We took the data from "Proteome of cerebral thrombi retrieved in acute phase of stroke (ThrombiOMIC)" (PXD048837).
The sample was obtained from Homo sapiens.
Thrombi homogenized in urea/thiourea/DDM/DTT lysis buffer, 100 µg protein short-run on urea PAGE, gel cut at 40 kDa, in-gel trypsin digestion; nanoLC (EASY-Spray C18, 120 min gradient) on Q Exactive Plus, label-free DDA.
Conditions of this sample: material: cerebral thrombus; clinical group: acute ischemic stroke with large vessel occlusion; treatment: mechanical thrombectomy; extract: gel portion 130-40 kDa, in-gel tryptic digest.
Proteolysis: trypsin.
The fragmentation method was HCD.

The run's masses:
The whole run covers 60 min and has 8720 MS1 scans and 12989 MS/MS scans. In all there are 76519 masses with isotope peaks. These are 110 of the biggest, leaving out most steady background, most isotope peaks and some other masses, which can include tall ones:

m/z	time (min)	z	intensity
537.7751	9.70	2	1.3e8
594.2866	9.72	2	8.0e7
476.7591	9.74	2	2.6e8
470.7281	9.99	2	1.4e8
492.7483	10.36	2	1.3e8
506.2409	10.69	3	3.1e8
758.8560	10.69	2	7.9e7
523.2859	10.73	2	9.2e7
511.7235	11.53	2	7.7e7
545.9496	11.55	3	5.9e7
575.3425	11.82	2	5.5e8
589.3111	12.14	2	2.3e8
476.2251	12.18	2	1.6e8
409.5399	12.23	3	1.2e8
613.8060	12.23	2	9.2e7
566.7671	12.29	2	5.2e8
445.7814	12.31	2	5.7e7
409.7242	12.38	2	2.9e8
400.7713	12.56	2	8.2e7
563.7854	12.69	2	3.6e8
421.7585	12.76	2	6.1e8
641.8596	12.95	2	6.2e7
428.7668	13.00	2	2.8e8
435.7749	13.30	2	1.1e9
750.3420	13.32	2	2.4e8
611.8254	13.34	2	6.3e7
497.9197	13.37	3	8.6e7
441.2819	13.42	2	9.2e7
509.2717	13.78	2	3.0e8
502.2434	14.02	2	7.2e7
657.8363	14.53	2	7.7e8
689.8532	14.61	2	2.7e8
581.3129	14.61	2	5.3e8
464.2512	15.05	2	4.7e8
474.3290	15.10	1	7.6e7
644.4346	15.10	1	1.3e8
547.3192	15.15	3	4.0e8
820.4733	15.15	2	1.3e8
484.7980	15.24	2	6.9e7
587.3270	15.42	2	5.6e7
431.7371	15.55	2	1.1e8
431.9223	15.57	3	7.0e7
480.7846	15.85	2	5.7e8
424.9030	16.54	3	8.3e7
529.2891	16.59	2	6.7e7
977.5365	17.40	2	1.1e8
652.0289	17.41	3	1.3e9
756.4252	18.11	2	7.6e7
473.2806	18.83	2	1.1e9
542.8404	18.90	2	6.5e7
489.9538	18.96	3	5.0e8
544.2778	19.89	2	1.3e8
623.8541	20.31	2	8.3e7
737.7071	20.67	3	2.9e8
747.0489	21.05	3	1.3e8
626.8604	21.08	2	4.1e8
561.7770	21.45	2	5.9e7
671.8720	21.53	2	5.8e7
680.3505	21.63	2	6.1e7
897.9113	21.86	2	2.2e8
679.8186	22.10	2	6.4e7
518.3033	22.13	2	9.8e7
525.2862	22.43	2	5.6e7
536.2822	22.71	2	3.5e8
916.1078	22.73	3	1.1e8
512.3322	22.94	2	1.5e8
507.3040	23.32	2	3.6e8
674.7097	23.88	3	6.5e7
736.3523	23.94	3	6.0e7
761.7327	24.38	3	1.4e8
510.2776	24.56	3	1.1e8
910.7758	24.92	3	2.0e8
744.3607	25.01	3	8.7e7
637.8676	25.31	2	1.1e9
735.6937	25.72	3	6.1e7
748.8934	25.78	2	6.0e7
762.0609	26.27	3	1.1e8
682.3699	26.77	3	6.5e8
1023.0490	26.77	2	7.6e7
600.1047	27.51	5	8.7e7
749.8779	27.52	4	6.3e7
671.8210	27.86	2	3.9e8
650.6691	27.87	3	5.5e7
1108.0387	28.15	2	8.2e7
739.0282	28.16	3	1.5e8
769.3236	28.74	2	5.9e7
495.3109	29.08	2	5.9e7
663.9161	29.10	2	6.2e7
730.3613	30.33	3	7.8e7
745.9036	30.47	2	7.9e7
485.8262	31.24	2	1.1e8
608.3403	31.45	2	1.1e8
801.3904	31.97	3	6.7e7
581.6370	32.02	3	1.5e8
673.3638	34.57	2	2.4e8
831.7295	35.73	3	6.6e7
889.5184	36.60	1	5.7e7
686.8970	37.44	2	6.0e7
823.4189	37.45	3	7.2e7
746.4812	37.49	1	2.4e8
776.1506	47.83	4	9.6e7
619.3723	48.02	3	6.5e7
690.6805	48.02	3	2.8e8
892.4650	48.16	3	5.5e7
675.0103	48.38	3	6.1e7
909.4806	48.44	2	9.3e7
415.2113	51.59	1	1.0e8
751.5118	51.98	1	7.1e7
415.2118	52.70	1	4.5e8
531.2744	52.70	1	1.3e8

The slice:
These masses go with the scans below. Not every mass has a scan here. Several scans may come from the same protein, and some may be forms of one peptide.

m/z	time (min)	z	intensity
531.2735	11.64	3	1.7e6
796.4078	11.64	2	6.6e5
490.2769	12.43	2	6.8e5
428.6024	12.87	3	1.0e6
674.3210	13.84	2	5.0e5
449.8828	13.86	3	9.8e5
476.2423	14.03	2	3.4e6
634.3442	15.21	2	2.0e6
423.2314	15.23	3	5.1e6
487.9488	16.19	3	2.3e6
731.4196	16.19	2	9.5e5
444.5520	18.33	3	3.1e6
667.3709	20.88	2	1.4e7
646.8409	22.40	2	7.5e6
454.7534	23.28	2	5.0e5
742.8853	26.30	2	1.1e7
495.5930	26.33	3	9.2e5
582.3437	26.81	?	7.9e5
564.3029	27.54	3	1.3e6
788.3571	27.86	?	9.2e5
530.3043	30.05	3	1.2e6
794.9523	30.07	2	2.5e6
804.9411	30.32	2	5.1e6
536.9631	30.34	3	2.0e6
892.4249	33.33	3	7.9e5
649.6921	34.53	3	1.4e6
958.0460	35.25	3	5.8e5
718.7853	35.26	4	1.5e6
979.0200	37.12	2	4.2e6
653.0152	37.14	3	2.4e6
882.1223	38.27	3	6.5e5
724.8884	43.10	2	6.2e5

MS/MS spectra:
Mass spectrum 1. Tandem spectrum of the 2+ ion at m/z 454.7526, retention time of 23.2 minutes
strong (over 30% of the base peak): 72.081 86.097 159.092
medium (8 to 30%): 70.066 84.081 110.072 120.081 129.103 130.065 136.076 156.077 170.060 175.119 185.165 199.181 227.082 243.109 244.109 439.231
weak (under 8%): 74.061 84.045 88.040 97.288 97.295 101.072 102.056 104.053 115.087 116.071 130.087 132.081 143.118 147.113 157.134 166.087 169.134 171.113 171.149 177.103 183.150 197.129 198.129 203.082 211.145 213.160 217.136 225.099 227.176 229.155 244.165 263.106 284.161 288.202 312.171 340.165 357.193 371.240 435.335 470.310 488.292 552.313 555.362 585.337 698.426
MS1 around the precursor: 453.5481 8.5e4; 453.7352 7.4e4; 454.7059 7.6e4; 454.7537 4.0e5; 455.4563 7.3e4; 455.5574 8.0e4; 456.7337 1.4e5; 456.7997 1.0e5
Assignments:
* 156.08 = y(1) +H
* 243.11 = y(2) +S
* 439.23 = y(4) +PV
* 552.31 = y(5) +L
* 244.11 = b(2) +WG
* 357.19 = b(3) +L
* 225.10 = y(2)-H2O
* 143.12 = GL-CO internal
* 169.13 = PV-CO internal
* 171.11 = GL internal
* 183.15 = LP-CO internal
* 197.13 = PV internal
* 199.18 = LL-CO internal
* 211.15 = LP internal
* 227.18 = LL internal
* 284.16 = PVS internal
* 70.07 = imm. P
* 72.08 = imm. V
* 86.10 = imm. L/I
* 110.07 = imm. H
* 159.09 = imm. W
Shortlist:
1. WGLLPVSH (0.98)
Protein: Beta-adducin (ADD2, P35612)

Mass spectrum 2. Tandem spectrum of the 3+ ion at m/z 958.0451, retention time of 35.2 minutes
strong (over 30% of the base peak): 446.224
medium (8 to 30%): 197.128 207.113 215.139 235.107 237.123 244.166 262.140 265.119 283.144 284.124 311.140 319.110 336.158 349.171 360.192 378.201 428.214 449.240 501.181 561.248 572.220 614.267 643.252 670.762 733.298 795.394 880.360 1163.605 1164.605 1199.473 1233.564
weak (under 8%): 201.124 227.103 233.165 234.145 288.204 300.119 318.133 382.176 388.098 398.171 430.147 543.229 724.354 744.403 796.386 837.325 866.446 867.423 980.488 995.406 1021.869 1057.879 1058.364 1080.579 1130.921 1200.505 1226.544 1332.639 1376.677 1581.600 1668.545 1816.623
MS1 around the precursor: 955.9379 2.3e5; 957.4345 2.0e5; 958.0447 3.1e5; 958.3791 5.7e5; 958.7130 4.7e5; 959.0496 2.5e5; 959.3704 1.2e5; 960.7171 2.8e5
Assignments:
* 262.14 = y(2) +DK
* 349.17 = y(3) +S
* 446.22 = y(4) +P
* 561.25 = y(5) +D
* 733.30 = y(7) +GD
* 880.36 = y(8) +F
* 995.41 = y(9) +D
* 1199.47 = y(11) +GF
* 1021.87 = y(20)++
* 1130.92 = y(22)++ +FA
* 215.14 = b(2) +LT
* 378.20 = b(3) +Y
* 449.24 = b(4) +A
* 428.21 = y(4)-H2O
* 1668.55 = y(15)-NH3
* 197.13 = b(2)-H2O
* 360.19 = b(3)-H2O
* 207.11 = YA-CO internal
* 235.11 = YA internal
* 237.12 = TY-CO internal
* 265.12 = TY internal
* 283.14 = YF-CO internal
* 300.12 = DPS internal
* 311.14 = YF internal
* 336.16 = TYA internal
* 382.18 = AYF internal
* 398.17 = YAY internal
Shortlist:
1. LTYAYFAGGDAGDAFDGFDFGDDPSDK with a calcium ion in place of two protons (+37.947 Da) (unlocalised) (0.90)
Protein: Fibrinogen gamma chain (FGG, P02679)

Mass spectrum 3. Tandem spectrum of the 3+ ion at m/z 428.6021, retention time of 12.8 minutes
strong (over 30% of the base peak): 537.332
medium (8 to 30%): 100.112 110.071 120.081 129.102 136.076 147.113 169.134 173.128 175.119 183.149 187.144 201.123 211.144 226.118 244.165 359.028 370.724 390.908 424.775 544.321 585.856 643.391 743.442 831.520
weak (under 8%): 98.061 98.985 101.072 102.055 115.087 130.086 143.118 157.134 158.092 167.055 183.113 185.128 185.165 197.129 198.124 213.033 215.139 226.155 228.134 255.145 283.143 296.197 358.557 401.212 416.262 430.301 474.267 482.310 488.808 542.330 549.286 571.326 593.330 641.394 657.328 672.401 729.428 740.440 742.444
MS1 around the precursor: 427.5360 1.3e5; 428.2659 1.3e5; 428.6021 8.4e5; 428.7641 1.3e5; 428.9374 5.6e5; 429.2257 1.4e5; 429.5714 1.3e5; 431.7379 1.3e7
Assignments:
* 175.12 = y(1) +R
* 482.31 = y(4) +PLP
* 424.78 = y(7)++ +PIR
* 488.81 = y(8)++ +Q
* 537.33 = y(9)++ +P
* 358.56 = y(9)+++
* 585.86 = y(10)++ +P
* 390.91 = y(10)+++
* 211.14 = b(2) +LP
* 158.09 = y(1)-NH3
* 255.15 = y(2)-NH3
* 831.52 = y(7)-NH3
* 416.26 = y(7)-NH3++
* 183.15 = a(2)
* 101.07 = imm. Q
Shortlist:
1. LPPQPIRPLPR (0.99)
Protein: Megakaryocyte and platelet inhibitory receptor G6b (MPIG6B, O95866)

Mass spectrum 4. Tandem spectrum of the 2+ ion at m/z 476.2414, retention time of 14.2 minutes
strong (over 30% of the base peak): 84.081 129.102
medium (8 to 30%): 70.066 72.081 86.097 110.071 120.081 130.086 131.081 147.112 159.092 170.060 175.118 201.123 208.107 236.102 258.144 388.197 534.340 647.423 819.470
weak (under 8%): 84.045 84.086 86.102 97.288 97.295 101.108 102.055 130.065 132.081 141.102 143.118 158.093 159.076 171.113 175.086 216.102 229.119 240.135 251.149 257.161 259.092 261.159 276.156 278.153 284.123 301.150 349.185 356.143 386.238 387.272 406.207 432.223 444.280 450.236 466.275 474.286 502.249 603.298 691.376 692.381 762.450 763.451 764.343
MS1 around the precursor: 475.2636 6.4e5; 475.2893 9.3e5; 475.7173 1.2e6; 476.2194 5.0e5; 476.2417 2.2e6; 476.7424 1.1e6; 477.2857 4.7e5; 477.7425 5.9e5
Assignments: nothing assigned
Shortlist: unknown

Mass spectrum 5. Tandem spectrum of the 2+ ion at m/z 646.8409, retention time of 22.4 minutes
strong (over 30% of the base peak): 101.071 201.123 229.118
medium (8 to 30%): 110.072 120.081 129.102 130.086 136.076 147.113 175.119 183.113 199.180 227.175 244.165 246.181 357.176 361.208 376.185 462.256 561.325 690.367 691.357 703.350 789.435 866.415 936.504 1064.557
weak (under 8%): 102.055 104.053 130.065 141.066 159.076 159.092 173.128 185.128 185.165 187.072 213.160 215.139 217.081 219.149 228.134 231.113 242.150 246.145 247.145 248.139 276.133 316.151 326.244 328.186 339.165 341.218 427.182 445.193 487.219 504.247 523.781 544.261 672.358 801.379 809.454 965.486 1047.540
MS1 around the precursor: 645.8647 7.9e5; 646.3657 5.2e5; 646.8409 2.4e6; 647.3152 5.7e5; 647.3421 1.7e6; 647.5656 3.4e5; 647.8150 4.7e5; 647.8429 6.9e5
Assignments:
* 147.11 = y(1) +K
* 246.18 = y(2) +V
* 361.21 = y(3) +D
* 462.26 = y(4) +T
* 561.33 = y(5) +V
* 690.37 = y(6) +E
* 789.44 = y(7) +V
* 936.50 = y(8) +F
* 1064.56 = y(9) +Q
* 229.12 = b(2) +DL
* 357.18 = b(3) +Q
* 504.25 = b(4) +F
* 129.10 = y(1)-H2O
* 130.09 = y(1)-NH3
* 672.36 = y(6)-H2O
* 1047.54 = y(9)-NH3
* 523.78 = y(9)-H2O++
* 339.17 = b(3)-H2O
* 487.22 = b(4)-NH3
* 201.12 = a(2)
* 217.08 = TD internal
* 219.15 = FV-CO internal
* 242.15 = LQ internal
* 247.15 = FV internal
* 248.14 = QF-CO internal
* 276.13 = QF internal
* 316.15 = VTD internal
* 328.19 = VEV internal
* 376.19 = FVE internal
* 445.19 = EVTD internal
* 101.07 = imm. Q
* 102.06 = imm. E
* 120.08 = imm. F
Shortlist:
1. DLQFVEVTDVK (0.99)
Protein: Fibronectin (FN1, P02751)

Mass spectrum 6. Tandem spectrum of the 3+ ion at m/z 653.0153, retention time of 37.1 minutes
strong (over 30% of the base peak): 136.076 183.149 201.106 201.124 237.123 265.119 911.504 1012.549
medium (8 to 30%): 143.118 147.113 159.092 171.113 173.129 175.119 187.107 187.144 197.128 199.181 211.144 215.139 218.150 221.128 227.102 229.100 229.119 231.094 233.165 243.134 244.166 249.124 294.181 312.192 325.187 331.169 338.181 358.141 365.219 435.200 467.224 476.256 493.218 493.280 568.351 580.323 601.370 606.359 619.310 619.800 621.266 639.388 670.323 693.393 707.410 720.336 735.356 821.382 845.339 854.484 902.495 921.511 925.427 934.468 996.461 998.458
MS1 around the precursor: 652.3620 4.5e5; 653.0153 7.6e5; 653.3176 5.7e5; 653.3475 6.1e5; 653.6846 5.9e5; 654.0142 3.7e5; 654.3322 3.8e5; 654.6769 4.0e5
Assignments:
* 147.11 = y(1) +K
* 218.15 = y(2) +A
* 365.22 = y(3) +F
* 493.28 = y(4) +Q
* 606.36 = y(5) +L
* 707.41 = y(6) +T
* 854.48 = y(7) +F
* 911.50 = y(8) +G
* 1012.55 = y(9) +T
* 265.12 = b(2) +TY
* 735.36 = b(6)
* 201.12 = y(2)-NH3
* 237.12 = a(2)
* 294.18 = PIT-H2O internal
* 312.19 = PIT internal
* 136.08 = imm. Y
Shortlist:
1. TYLDIEPITGFTLQFAK (0.99)
Protein: Platelet glycoprotein 4 (CD36, P16671)

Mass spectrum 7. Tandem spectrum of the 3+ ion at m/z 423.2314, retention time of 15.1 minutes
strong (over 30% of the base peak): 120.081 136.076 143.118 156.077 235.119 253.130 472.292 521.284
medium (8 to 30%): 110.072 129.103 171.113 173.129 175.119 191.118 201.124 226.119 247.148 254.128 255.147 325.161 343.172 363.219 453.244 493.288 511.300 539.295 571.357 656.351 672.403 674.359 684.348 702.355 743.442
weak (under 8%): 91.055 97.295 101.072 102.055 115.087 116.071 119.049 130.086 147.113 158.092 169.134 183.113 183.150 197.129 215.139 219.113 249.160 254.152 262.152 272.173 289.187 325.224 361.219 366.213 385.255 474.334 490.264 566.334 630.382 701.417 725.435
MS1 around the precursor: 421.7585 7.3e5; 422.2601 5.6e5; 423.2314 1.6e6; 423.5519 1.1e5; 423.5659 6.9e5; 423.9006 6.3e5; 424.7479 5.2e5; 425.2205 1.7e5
Assignments:
* 156.08 = y(1) +H
* 253.13 = y(2) +P
* 366.21 = y(3) +L
* 453.24 = y(4) +S
* 566.33 = y(5) +I
* 343.17 = b(3) +EGR
* 539.30 = b(5) +PV
* 702.36 = b(6) +Y
* 235.12 = y(2)-H2O
* 325.16 = b(3)-H2O
* 521.28 = b(5)-H2O
* 684.35 = b(6)-H2O
* 102.06 = a(1)
* 511.30 = a(5)
* 674.36 = a(6)
* 169.13 = PV-CO internal
* 173.13 = IS-CO internal
* 183.11 = IS-H2O internal
* 197.13 = PV internal
* 201.12 = IS internal
* 110.07 = imm. H
* 136.08 = imm. Y
Shortlist:
1. EGRPVYISLPH (0.99)
Protein: Platelet glycoprotein 4 (CD36, P16671)

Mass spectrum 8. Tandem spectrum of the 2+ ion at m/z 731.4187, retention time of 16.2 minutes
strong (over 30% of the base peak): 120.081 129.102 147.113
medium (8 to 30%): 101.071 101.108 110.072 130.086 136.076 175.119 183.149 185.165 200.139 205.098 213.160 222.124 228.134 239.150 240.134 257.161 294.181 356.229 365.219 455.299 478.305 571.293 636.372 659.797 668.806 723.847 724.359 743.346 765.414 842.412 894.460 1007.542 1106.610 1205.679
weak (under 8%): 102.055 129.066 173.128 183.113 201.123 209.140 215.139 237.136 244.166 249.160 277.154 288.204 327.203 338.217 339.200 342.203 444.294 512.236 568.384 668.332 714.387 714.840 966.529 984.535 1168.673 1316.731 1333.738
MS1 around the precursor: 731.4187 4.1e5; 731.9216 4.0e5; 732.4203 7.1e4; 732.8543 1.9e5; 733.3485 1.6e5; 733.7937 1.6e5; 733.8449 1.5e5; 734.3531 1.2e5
Assignments:
* 147.11 = y(1) +K
* 294.18 = y(2) +F
* 365.22 = y(3) +A
* 478.31 = y(4) +I
* 636.37 = y(6) +GT
* 765.41 = y(7) +E
* 894.46 = y(8) +E
* 1007.54 = y(9) +L
* 1106.61 = y(10) +V
* 1205.68 = y(11) +V
* 1333.74 = y(12) +Q
* 257.16 = b(2) +KQ
* 356.23 = b(3) +V
* 455.30 = b(4) +V
* 568.38 = b(5) +L
* 984.54 = b(9)
* 129.10 = y(1)-H2O
* 130.09 = y(1)-NH3
* 277.15 = y(2)-NH3
* 239.15 = b(2)-H2O
* 240.13 = b(2)-NH3
* 338.22 = b(3)-H2O
* 339.20 = b(3)-NH3
* 966.53 = b(9)-H2O
* 101.11 = a(1)
* 185.17 = VL-CO internal
* 200.14 = QV-CO internal
* 213.16 = VL internal
* 215.14 = TI internal
* 228.13 = QV internal
* 327.20 = QVV internal
* 342.20 = VLE internal
* 101.07 = imm. Q
* 102.06 = imm. E
* 120.08 = imm. F
Shortlist:
1. KQVVLEEGTIAFK (0.99)
Protein: Platelet glycoprotein 4 (CD36, P16671)

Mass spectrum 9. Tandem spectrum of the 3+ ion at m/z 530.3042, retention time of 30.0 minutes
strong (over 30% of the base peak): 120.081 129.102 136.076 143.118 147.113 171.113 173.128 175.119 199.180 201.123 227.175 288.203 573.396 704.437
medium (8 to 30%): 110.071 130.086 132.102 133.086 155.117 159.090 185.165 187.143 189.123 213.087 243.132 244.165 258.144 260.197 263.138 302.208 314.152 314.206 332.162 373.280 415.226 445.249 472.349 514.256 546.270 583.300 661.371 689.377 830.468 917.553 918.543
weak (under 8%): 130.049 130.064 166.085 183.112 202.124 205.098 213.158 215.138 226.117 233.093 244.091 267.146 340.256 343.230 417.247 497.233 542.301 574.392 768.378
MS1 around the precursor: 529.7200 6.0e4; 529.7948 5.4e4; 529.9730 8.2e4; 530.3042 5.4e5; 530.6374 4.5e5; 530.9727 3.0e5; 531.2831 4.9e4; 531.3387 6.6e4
Assignments:
* 147.11 = y(1) +K
* 260.20 = y(2) +I
* 373.28 = y(3) +L
* 187.14 = y(3)++
* 472.35 = y(4) +V
* 573.40 = y(5) +T
* 704.44 = y(6) +M
* 917.55 = y(9) +GGV
* 201.12 = b(2) +SL
* 258.14 = b(3) +G
* 129.10 = y(1)-H2O
* 130.09 = y(1)-NH3
* 183.11 = b(2)-H2O
* 173.13 = a(2)
* 314.15 = VMT-H2O internal
* 314.21 = TVL internal
* 332.16 = VMT internal
* 445.25 = MTVL internal
* 202.12 = b(2) isotope
Shortlist:
1. SLGIETAGGVMTVLIK (0.99)
Protein: Heat shock cognate 71 kDa protein (HSPA8, P11142)

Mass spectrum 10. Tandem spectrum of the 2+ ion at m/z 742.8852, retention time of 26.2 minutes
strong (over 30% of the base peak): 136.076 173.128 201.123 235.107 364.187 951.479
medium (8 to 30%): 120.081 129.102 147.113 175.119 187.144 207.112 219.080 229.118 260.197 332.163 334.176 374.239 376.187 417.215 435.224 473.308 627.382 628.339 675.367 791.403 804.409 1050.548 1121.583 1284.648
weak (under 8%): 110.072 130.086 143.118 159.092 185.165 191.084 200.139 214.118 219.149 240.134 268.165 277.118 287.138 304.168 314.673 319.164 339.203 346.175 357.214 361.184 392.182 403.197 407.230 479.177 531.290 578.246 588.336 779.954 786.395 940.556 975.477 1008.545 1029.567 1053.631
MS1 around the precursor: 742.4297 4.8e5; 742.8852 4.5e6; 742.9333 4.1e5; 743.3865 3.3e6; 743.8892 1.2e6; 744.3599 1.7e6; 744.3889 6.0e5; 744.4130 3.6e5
Assignments:
* 147.11 = y(1) +K
* 260.20 = y(2) +L
* 374.24 = y(3) +N
* 473.31 = y(4) +V
* 588.34 = y(5) +D
* 675.37 = y(6) +S
* 804.41 = y(7) +E
* 951.48 = y(8) +F
* 1050.55 = y(9) +V
* 1121.58 = y(10) +A
* 1284.65 = y(11) +Y
* 201.12 = b(2) +SI
* 364.19 = b(3) +Y
* 435.22 = b(4) +A
* 129.10 = y(1)-H2O
* 130.09 = y(1)-NH3
* 357.21 = y(3)-NH3
* 786.40 = y(7)-H2O
* 346.18 = b(3)-H2O
* 417.22 = b(4)-H2O
* 173.13 = a(2)
* 407.23 = a(4)
* 207.11 = YA-CO internal
* 214.12 = VN internal
* 235.11 = YA internal
* 277.12 = FE internal
* 334.18 = YAV internal
* 376.19 = VFE internal
* 479.18 = FESD internal
* 120.08 = imm. F
* 136.08 = imm. Y
Shortlist:
1. SIYAVFESDVNLK (0.99)
Protein: Platelet glycoprotein 4 (CD36, P16671)

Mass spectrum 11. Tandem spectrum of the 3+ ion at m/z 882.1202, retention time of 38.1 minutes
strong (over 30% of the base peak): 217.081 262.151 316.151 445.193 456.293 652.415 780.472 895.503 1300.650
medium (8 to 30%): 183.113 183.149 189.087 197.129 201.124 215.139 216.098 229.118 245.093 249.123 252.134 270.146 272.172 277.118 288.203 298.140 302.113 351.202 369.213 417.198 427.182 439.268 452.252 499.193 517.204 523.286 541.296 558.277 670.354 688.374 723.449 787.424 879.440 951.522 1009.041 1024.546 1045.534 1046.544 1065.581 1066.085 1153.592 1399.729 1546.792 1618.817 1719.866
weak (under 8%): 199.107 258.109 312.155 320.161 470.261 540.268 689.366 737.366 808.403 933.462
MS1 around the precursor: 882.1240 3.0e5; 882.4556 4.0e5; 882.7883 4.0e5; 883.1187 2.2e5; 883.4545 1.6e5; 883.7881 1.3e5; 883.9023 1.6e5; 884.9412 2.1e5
Assignments:
* 288.20 = y(2) +LR
* 456.29 = y(4) +PA
* 652.42 = y(6) +PV
* 723.45 = y(7) +A
* 780.47 = y(8) +G
* 895.50 = y(9) +D
* 1024.55 = y(10) +E
* 1153.59 = y(11) +E
* 1300.65 = y(12) +F
* 1399.73 = y(13) +V
* 1546.79 = y(14) +F
* 217.08 = b(2) +SE
* 316.15 = b(3) +V
* 445.19 = b(4) +E
* 558.28 = b(5) +I
* 439.27 = y(4)-NH3
* 298.14 = b(3)-H2O
* 427.18 = b(4)-H2O
* 540.27 = b(5)-H2O
* 189.09 = a(2)
* 417.20 = a(4)
* 183.11 = TV-H2O internal
* 197.13 = PV internal
* 201.12 = TV internal
* 229.12 = EV internal
* 249.12 = FE-CO internal
* 252.13 = PAT-H2O internal
* 270.15 = PAT internal
* 277.12 = FE internal
* 320.16 = TAF internal
* 369.21 = PATV internal
* 470.26 = PATVT internal
* 541.30 = PATVTA internal
Shortlist:
1. SEVEIPATVTAFVFEEDGAPVPALR (0.99)
Protein: Beta-adducin (ADD2, P35612)

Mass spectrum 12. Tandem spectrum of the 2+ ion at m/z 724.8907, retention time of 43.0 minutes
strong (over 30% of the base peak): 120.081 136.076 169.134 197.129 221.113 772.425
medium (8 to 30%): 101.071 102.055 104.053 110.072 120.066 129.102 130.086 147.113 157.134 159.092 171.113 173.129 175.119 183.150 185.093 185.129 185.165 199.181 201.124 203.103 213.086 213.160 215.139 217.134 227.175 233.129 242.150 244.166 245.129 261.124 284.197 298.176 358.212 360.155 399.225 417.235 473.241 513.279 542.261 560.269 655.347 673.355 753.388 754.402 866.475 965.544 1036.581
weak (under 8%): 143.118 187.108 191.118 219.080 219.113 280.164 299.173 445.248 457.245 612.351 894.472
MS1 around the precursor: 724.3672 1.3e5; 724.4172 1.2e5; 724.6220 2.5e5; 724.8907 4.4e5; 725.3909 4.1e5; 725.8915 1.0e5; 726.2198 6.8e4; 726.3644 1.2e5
Assignments:
* 120.07 = y(1) +T
* 221.11 = y(2) +T
* 417.24 = y(4) +PV
* 213.09 = b(2) +DP
* 360.16 = b(3) +F
* 473.24 = b(4) +L
* 560.27 = b(5) +S
* 673.36 = b(6) +L
* 772.43 = b(7) +V
* 102.06 = y(1)-H2O
* 203.10 = y(2)-H2O
* 399.23 = y(4)-H2O
* 542.26 = b(5)-H2O
* 655.35 = b(6)-H2O
* 754.40 = b(7)-H2O
* 185.09 = a(2)
* 445.25 = a(4)
* 169.13 = VP-CO internal
* 173.13 = LS-CO internal
* 185.17 = LV-CO internal
* 197.13 = VP internal
* 201.12 = LS internal
* 213.16 = LV internal
* 217.13 = PF-CO internal
* 233.13 = PY-CO internal
* 245.13 = PF internal
* 261.12 = PY internal
* 280.16 = PVT-H2O internal
* 298.18 = PVT internal
* 358.21 = PFL internal
* 457.25 = VPYP internal
* 120.08 = imm. F
* 136.08 = imm. Y
Shortlist:
1. DPFLSLVPYPVTT (0.99)
Protein: Platelet glycoprotein 4 (CD36, P16671)

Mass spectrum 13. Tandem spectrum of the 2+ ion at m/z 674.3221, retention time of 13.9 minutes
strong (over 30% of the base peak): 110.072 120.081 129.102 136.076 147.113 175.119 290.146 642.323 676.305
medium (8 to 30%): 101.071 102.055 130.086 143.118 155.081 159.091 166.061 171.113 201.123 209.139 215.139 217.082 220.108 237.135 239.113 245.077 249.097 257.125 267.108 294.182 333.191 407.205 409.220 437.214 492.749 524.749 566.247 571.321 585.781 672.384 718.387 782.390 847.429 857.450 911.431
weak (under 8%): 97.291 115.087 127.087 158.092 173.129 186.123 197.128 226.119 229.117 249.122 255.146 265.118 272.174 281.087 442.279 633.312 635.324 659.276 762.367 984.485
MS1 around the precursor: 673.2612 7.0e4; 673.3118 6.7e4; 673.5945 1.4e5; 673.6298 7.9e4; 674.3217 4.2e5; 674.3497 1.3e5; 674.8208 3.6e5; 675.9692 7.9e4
Assignments:
* 175.12 = y(1) +R
* 635.32 = y(5)
* 782.39 = y(6) +F
* 911.43 = y(7) +E
* 524.75 = y(8)++ +H
* 171.11 = b(2) +LG
* 437.21 = b(4) +EH
* 158.09 = y(1)-NH3
* 442.28 = y(4)-CH4SO
* 571.32 = y(5)-CH4SO
* 718.39 = y(6)-CH4SO
* 847.43 = y(7)-CH4SO
* 984.49 = y(8)-CH4SO
* 492.75 = y(8)-CH4SO++
* 143.12 = a(2)
* 409.22 = a(4)
* 642.32 = parent-CH4SO++
* 102.06 = imm. E
* 110.07 = imm. H
* 120.08 = imm. F
Shortlist:
1. LGEHEFEALM[Oxidation]R (0.99)
Protein: Beta-adducin (ADD2, P35612)

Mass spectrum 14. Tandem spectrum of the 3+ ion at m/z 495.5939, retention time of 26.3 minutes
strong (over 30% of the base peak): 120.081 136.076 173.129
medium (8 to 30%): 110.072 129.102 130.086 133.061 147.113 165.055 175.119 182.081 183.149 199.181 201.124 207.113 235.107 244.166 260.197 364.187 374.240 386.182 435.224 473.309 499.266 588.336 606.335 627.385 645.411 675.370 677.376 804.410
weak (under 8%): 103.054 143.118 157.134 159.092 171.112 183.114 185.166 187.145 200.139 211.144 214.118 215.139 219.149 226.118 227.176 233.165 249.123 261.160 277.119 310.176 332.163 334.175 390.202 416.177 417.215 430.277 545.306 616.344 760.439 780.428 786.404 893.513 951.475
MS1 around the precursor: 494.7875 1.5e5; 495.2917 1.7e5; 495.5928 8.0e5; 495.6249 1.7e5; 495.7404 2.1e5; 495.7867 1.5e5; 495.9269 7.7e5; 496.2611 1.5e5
Same neutral mass as scan 10, at another charge and at about the same time. Shared peaks include scan 10's y(1), y(2), y(3), y(4), y(5), y(6), y(7) and y(8).
Assignments:
* 147.11 = y(1) +K
* 260.20 = y(2) +L
* 374.24 = y(3) +N
* 473.31 = y(4) +V
* 588.34 = y(5) +D
* 675.37 = y(6) +S
* 804.41 = y(7) +E
* 951.48 = y(8) +F
* 201.12 = b(2) +SI
* 364.19 = b(3) +Y
* 435.22 = b(4) +A
* 129.10 = y(1)-H2O
* 130.09 = y(1)-NH3
* 786.40 = y(7)-H2O
* 183.11 = b(2)-H2O
* 417.22 = b(4)-H2O
* 173.13 = a(2)
* 143.12 = AV-CO internal
* 171.11 = AV internal
* 207.11 = YA-CO internal
* 214.12 = VN internal
* 235.11 = YA internal
* 249.12 = FE-CO internal
* 277.12 = FE internal
* 334.18 = YAV internal
* 416.18 = SDVN internal
* 120.08 = imm. F
* 136.08 = imm. Y
Shortlist:
1. SIYAVFESDVNLK (0.99)
Protein: Platelet glycoprotein 4 (CD36, P16671)

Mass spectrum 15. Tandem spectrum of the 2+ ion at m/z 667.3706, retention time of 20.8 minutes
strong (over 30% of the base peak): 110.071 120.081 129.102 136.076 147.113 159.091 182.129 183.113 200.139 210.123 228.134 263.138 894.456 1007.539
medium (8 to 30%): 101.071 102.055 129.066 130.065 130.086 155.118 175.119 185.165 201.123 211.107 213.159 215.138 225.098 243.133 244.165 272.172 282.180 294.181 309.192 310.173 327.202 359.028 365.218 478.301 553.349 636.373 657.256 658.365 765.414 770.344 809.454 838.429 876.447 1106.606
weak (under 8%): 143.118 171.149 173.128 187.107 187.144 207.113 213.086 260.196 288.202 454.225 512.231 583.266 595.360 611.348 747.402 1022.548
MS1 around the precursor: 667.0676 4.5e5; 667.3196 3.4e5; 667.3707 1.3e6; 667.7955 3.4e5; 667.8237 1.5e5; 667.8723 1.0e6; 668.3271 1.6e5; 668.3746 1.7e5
Compared with scan 8, this peptide measures about 128.10 Da lighter. The peaks in common include scan 8's y(2), y(3), y(4), y(6), y(7), y(8), y(9) and y(10). Shifted by that mass: that scan's b(3) to 228.13 (b(2) here), b(4) to 327.20 (b(3) here).
Assignments:
* 147.11 = y(1) +K
* 294.18 = y(2) +F
* 365.22 = y(3) +A
* 478.30 = y(4) +I
* 636.37 = y(6) +GT
* 765.41 = y(7) +E
* 894.46 = y(8) +E
* 1007.54 = y(9) +L
* 1106.61 = y(10) +V
* 228.13 = b(2) +QV
* 327.20 = b(3) +V
* 129.10 = y(1)-H2O
* 130.09 = y(1)-NH3
* 747.40 = y(7)-H2O
* 876.45 = y(8)-H2O
* 210.12 = b(2)-H2O
* 211.11 = b(2)-NH3
* 309.19 = b(3)-H2O
* 310.17 = b(3)-NH3
* 838.43 = b(8)-H2O
* 1022.55 = b(10)-H2O
* 101.07 = a(1)
* 200.14 = a(2)
* 658.37 = parent-H2O++
* 185.17 = VL-CO internal
* 187.14 = TI-CO internal
* 213.16 = VL internal
* 215.14 = TI internal
* 243.13 = LE internal
* 102.06 = imm. E
* 120.08 = imm. F
Shortlist:
1. QVVLEEGTIAFK (0.99)
Protein: Platelet glycoprotein 4 (CD36, P16671)

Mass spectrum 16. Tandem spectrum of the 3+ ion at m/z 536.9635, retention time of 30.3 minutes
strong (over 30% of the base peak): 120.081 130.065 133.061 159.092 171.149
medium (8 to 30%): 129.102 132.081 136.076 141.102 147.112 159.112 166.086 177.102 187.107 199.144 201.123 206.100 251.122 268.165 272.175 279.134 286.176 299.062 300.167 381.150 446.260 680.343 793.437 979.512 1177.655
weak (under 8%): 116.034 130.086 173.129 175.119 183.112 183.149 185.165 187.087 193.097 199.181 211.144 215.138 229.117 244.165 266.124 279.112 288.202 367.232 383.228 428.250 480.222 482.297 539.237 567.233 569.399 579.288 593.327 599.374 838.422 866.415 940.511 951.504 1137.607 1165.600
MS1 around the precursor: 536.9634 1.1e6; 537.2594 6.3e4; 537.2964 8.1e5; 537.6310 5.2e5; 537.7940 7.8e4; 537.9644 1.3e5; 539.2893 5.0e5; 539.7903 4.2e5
Assignments:
* 133.06 = y(1) +N
* 199.14 = b(2) +VV
* 286.18 = b(3) +S
* 599.37 = b(6) +VLT
* 1177.66 = b(11)
* 116.03 = y(1)-NH3
* 229.12 = y(2)-NH3
* 268.17 = b(3)-H2O
* 367.23 = b(4)-H2O
* 171.15 = a(2)
* 381.15 = HQD internal
* 480.22 = VHQD internal
* 567.23 = HQDW internal
* 159.09 = imm. W
Shortlist:
1. VVSVLTVVHQDWLN (0.85)
Protein: Immunoglobulin heavy constant gamma 2 (IGHG2, P01859)

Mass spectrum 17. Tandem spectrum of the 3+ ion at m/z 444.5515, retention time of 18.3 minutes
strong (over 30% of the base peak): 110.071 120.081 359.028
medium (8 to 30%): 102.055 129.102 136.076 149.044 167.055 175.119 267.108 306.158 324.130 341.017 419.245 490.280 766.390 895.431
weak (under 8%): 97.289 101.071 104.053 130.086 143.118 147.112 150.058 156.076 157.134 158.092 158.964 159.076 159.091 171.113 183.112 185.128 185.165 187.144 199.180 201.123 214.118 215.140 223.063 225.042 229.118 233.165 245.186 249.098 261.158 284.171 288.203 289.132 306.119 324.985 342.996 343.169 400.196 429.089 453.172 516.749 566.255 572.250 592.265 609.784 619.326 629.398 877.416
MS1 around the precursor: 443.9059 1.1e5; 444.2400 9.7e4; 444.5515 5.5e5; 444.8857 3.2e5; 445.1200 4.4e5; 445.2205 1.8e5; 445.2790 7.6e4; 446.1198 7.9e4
Relative to scan 13, this peptide measures about 16.00 Da lighter. Shared peaks include that scan's b(2) and y(1). Shifted by that mass, divided by the ion's charge: that scan's y(5) to 619.33, y(6) to 766.39, y(7) to 895.43, y(8)++ to 516.75.
Assignments:
* 175.12 = y(1) +R
* 306.16 = y(2) +M
* 419.25 = y(3) +L
* 490.28 = y(4) +A
* 619.33 = y(5) +E
* 766.39 = y(6) +F
* 895.43 = y(7) +E
* 516.75 = y(8)++ +H
* 609.78 = y(10)++ +GE
* 171.11 = b(2) +LG
* 566.26 = b(5) +EHE
* 158.09 = y(1)-NH3
* 289.13 = y(2)-NH3
* 877.42 = y(7)-H2O
* 143.12 = a(2)
* 306.12 = GEH-H2O internal
* 324.13 = GEH internal
* 453.17 = GEHE internal
* 102.06 = imm. E
* 104.05 = imm. M
* 110.07 = imm. H
* 120.08 = imm. F
Shortlist:
1. LGEHEFEALMR (0.99)
Protein: Beta-adducin (ADD2, P35612)

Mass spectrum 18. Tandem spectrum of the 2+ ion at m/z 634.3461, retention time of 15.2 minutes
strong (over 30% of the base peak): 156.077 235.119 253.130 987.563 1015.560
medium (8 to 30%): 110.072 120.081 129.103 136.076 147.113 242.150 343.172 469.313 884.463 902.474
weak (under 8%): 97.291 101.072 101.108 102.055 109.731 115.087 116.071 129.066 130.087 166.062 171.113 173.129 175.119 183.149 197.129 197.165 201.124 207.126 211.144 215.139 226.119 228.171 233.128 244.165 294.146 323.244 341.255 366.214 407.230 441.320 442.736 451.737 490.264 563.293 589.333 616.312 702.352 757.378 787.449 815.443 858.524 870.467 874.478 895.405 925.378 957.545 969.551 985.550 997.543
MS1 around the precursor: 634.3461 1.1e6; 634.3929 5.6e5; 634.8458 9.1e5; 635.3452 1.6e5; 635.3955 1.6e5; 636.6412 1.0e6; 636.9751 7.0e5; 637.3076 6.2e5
The same neutral mass as scan 7, at another charge and at about the same time. The peaks in common include scan 7's b(3), b(6), y(1), y(2) and y(3).
Assignments:
* 156.08 = y(1) +H
* 253.13 = y(2) +P
* 366.21 = y(3) +L
* 343.17 = b(3) +EGR
* 702.35 = b(6) +PVY
* 815.44 = b(7) +I
* 902.47 = b(8) +S
* 451.74 = b(8)++
* 1015.56 = b(9) +L
* 235.12 = y(2)-H2O
* 884.46 = b(8)-H2O
* 442.74 = b(8)-H2O++
* 997.54 = b(9)-H2O
* 102.06 = a(1)
* 787.45 = a(7)
* 874.48 = a(8)
* 987.56 = a(9)
* 173.13 = IS-CO internal
* 183.15 = LP-CO internal
* 197.13 = PV internal
* 201.12 = IS internal
* 211.14 = LP internal
* 110.07 = imm. H
* 136.08 = imm. Y
Shortlist:
1. EGRPVYISLPH (0.99)
Protein: Platelet glycoprotein 4 (CD36, P16671)

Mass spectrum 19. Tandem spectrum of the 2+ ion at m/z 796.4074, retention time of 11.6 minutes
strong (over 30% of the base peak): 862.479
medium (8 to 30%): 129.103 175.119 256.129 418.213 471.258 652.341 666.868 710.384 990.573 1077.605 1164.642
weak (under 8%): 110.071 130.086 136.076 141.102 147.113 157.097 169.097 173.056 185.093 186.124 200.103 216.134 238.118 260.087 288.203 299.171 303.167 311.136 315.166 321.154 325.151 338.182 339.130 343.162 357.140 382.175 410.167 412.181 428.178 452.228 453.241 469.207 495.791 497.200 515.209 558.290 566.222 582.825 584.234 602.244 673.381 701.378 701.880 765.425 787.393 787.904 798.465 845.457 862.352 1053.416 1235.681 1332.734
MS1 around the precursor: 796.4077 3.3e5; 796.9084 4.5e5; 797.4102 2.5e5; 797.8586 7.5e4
Assignments:
* 175.12 = y(1) +R
* 338.18 = y(2) +Y
* 452.23 = y(3) +N
* 652.34 = y(5) +SI
* 765.43 = y(6) +I
* 862.48 = y(7) +P
* 990.57 = y(8) +K
* 495.79 = y(8)++
* 1077.61 = y(9) +S
* 1164.64 = y(10) +S
* 582.83 = y(10)++
* 1235.68 = y(11) +A
* 1332.73 = y(12) +P
* 666.87 = y(12)++
* 710.38 = y(13)++ +S
* 173.06 = b(2) +GD
* 260.09 = b(3) +S
* 357.14 = b(4) +P
* 428.18 = b(5) +A
* 515.21 = b(6) +S
* 602.24 = b(7) +S
* 321.15 = y(2)-NH3
* 845.46 = y(7)-NH3
* 701.38 = y(13)-H2O++
* 701.88 = y(13)-NH3++
* 339.13 = b(4)-H2O
* 410.17 = b(5)-H2O
* 497.20 = b(6)-H2O
* 584.23 = b(7)-H2O
* 787.39 = parent-H2O++
* 787.90 = parent-NH3++
* 141.10 = PA-CO internal
* 157.10 = SP-CO internal
* 169.10 = PA internal
* 185.09 = SP internal
* 216.13 = SK internal
* 238.12 = SPA-H2O internal
* 256.13 = SPA internal
* 303.17 = SSK internal
* 315.17 = SIN internal
* 343.16 = SPAS internal
* 471.26 = PASSK internal
* 136.08 = imm. Y
Shortlist:
1. GDSPASSKPISINYR (0.99)
Protein: Fibronectin (FN1, P02751)

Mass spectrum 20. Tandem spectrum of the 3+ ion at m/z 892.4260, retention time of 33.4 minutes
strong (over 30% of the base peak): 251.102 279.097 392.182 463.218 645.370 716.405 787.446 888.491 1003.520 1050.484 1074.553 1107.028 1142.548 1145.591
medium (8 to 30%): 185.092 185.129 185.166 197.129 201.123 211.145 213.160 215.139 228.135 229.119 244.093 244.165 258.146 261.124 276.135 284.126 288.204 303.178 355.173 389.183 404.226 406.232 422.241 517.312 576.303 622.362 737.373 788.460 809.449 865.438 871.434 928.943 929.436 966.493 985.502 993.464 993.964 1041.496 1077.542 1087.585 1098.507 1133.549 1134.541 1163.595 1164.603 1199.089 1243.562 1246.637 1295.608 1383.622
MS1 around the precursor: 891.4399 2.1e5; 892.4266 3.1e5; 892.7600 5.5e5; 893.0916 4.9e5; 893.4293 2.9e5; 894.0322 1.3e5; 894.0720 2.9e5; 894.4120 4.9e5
Assignments:
* 422.24 = y(3) +FQK
* 622.36 = y(5) +TV
* 1295.61 = y(12)
* 258.15 = y(2)-NH3
* 404.23 = y(3)-H2O
Shortlist:
1. ANQQFLVYC[Propionamide]EIDGSGNGWTVFQK (0.60)
Protein: Fibrinogen gamma chain (FGG, P02679), if the peptide is right

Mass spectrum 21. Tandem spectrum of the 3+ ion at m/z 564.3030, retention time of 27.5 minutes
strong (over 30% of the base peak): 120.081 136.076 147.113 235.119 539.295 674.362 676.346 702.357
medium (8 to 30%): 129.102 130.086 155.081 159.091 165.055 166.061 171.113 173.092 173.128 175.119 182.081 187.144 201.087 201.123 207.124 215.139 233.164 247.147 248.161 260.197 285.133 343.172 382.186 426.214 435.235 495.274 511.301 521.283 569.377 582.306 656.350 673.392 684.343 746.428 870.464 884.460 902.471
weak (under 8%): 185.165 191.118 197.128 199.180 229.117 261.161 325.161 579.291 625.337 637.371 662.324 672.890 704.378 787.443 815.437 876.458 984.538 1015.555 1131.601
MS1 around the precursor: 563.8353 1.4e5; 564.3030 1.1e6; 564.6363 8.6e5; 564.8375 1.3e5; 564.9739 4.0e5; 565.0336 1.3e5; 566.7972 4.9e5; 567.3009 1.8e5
Compared with scan 18, this peptide measures about 423.21 Da heavier. The peaks in common include scan 18's b(3), b(6), b(7), b(8) and b(9). Shifted by that mass: scan 18's y(1) to 579.29 (y(4) here), y(2) to 676.35 (y(5) here).
Assignments:
* 182.08 = y(1) +Y
* 579.29 = y(4) +HFL
* 676.35 = y(5) +P
* 876.46 = y(7) +SL
* 495.27 = y(8)++ +I
* 343.17 = b(3) +EGR
* 539.30 = b(5) +PV
* 702.36 = b(6) +Y
* 815.44 = b(7) +I
* 902.47 = b(8) +S
* 1015.56 = b(9) +L
* 625.34 = b(11)++ +PH
* 325.16 = b(3)-H2O
* 521.28 = b(5)-H2O
* 684.34 = b(6)-H2O
* 884.46 = b(8)-H2O
* 511.30 = a(5)
* 674.36 = a(6)
* 787.44 = a(7)
* 173.13 = IS-CO internal
* 197.13 = PV internal
* 201.12 = IS internal
* 207.12 = PH-CO internal
* 233.16 = FL-CO internal
* 235.12 = PH internal
* 261.16 = FL internal
* 285.13 = HF internal
* 382.19 = PHF internal
* 435.24 = SLPH internal
* 673.39 = PVYISL internal
* 120.08 = imm. F
* 136.08 = imm. Y
Shortlist:
1. EGRPVYISLPHFLY (0.99)
Protein: Platelet glycoprotein 4 (CD36, P16671)

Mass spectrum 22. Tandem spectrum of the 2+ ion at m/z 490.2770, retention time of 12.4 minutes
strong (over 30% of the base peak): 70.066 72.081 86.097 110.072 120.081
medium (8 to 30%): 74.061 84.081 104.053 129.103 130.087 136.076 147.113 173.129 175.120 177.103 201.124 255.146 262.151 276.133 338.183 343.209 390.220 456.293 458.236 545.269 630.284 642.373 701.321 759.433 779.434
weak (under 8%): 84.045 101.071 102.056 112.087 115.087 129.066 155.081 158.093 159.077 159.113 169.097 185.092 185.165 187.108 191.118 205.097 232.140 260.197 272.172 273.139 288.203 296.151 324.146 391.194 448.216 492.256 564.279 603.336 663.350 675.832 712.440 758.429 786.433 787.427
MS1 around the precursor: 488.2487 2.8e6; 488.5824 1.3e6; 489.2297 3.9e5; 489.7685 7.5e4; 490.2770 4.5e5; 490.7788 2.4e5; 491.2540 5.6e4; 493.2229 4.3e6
Assignments:
* 175.12 = y(1) +R
* 272.17 = y(2) +P
* 343.21 = y(3) +A
* 456.29 = y(4) +I
* 642.37 = y(5) +W
* 779.43 = y(6) +H
* 390.22 = y(6)++
* 201.12 = b(2) +TV
* 338.18 = b(3) +H
* 158.09 = y(1)-NH3
* 255.15 = y(2)-NH3
* 787.43 = b(7)-H2O
* 74.06 = a(1)
* 173.13 = a(2)
* 169.10 = AP internal
* 296.15 = HW-CO internal
* 324.15 = HW internal
* 70.07 = imm. P
* 72.08 = imm. V
* 86.10 = imm. L/I
* 110.07 = imm. H
* 112.09 = imm. R-NH3
Shortlist:
1. TVHWIAPR (0.99)
Protein: Fibronectin (FN1, P02751)

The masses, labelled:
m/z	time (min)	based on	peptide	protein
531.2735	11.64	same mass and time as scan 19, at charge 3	GDSPASSKPISINYR	FN1
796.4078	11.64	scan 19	GDSPASSKPISINYR	FN1
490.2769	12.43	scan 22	TVHWIAPR	FN1
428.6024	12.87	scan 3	LPPQPIRPLPR	MPIG6B
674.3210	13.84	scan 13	LGEHEFEALM[Oxidation]R	ADD2
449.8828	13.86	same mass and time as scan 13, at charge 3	LGEHEFEALM[Oxidation]R	ADD2
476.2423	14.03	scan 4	unknown	-
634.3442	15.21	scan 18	EGRPVYISLPH	CD36
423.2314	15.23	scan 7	EGRPVYISLPH	CD36
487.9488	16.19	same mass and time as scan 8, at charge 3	KQVVLEEGTIAFK	CD36
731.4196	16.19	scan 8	KQVVLEEGTIAFK	CD36
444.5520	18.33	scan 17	LGEHEFEALMR	ADD2
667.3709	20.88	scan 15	QVVLEEGTIAFK	CD36
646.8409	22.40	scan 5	DLQFVEVTDVK	FN1
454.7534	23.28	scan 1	WGLLPVSH	ADD2
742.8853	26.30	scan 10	SIYAVFESDVNLK	CD36
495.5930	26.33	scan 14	SIYAVFESDVNLK	CD36
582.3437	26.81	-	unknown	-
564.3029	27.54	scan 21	EGRPVYISLPHFLY	CD36
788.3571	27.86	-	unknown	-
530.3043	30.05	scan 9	SLGIETAGGVMTVLIK	HSPA8
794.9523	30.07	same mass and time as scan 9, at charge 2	SLGIETAGGVMTVLIK	HSPA8
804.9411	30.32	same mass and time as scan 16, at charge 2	VVSVLTVVHQDWLN	IGHG2
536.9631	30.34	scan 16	VVSVLTVVHQDWLN	IGHG2
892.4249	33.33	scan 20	ANQQFLVYC[Propionamide]EIDGSGNGWTVFQK (uncertain)	FGG, if the peptide is right
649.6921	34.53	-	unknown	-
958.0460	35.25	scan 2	LTYAYFAGGDAGDAFDGFDFGDDPSDK, carrying a calcium ion in place of two protons (+37.947 Da) at an undetermined site	FGG
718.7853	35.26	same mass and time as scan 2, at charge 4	LTYAYFAGGDAGDAFDGFDFGDDPSDK, carrying a calcium ion in place of two protons (+37.947 Da) at an undetermined site	FGG
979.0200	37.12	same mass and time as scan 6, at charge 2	TYLDIEPITGFTLQFAK	CD36
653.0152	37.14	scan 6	TYLDIEPITGFTLQFAK	CD36
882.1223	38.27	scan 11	SEVEIPATVTAFVFEEDGAPVPALR	ADD2
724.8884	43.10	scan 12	DPFLSLVPYPVTT	CD36

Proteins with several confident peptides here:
- Scans 1, 11, 13 and 17: 3 peptides of Beta-adducin (ADD2, P35612). These scans cover residues 241-248, 360-370 and 396-420 of its 726 residues.
- Scans 5, 19 and 22: 3 peptides of Fibronectin (FN1, P02751). These scans cover residues 912-922, 1466-1473 and 1616-1630 of its 2477 residues.
- Scans 6, 7, 8, 10, 12, 14, 15, 18 and 21: 7 peptides of Platelet glycoprotein 4 (CD36, P16671). These scans cover residues 40-52, 184-196, 274-286, 335-348 and 369-385 of its 472 residues.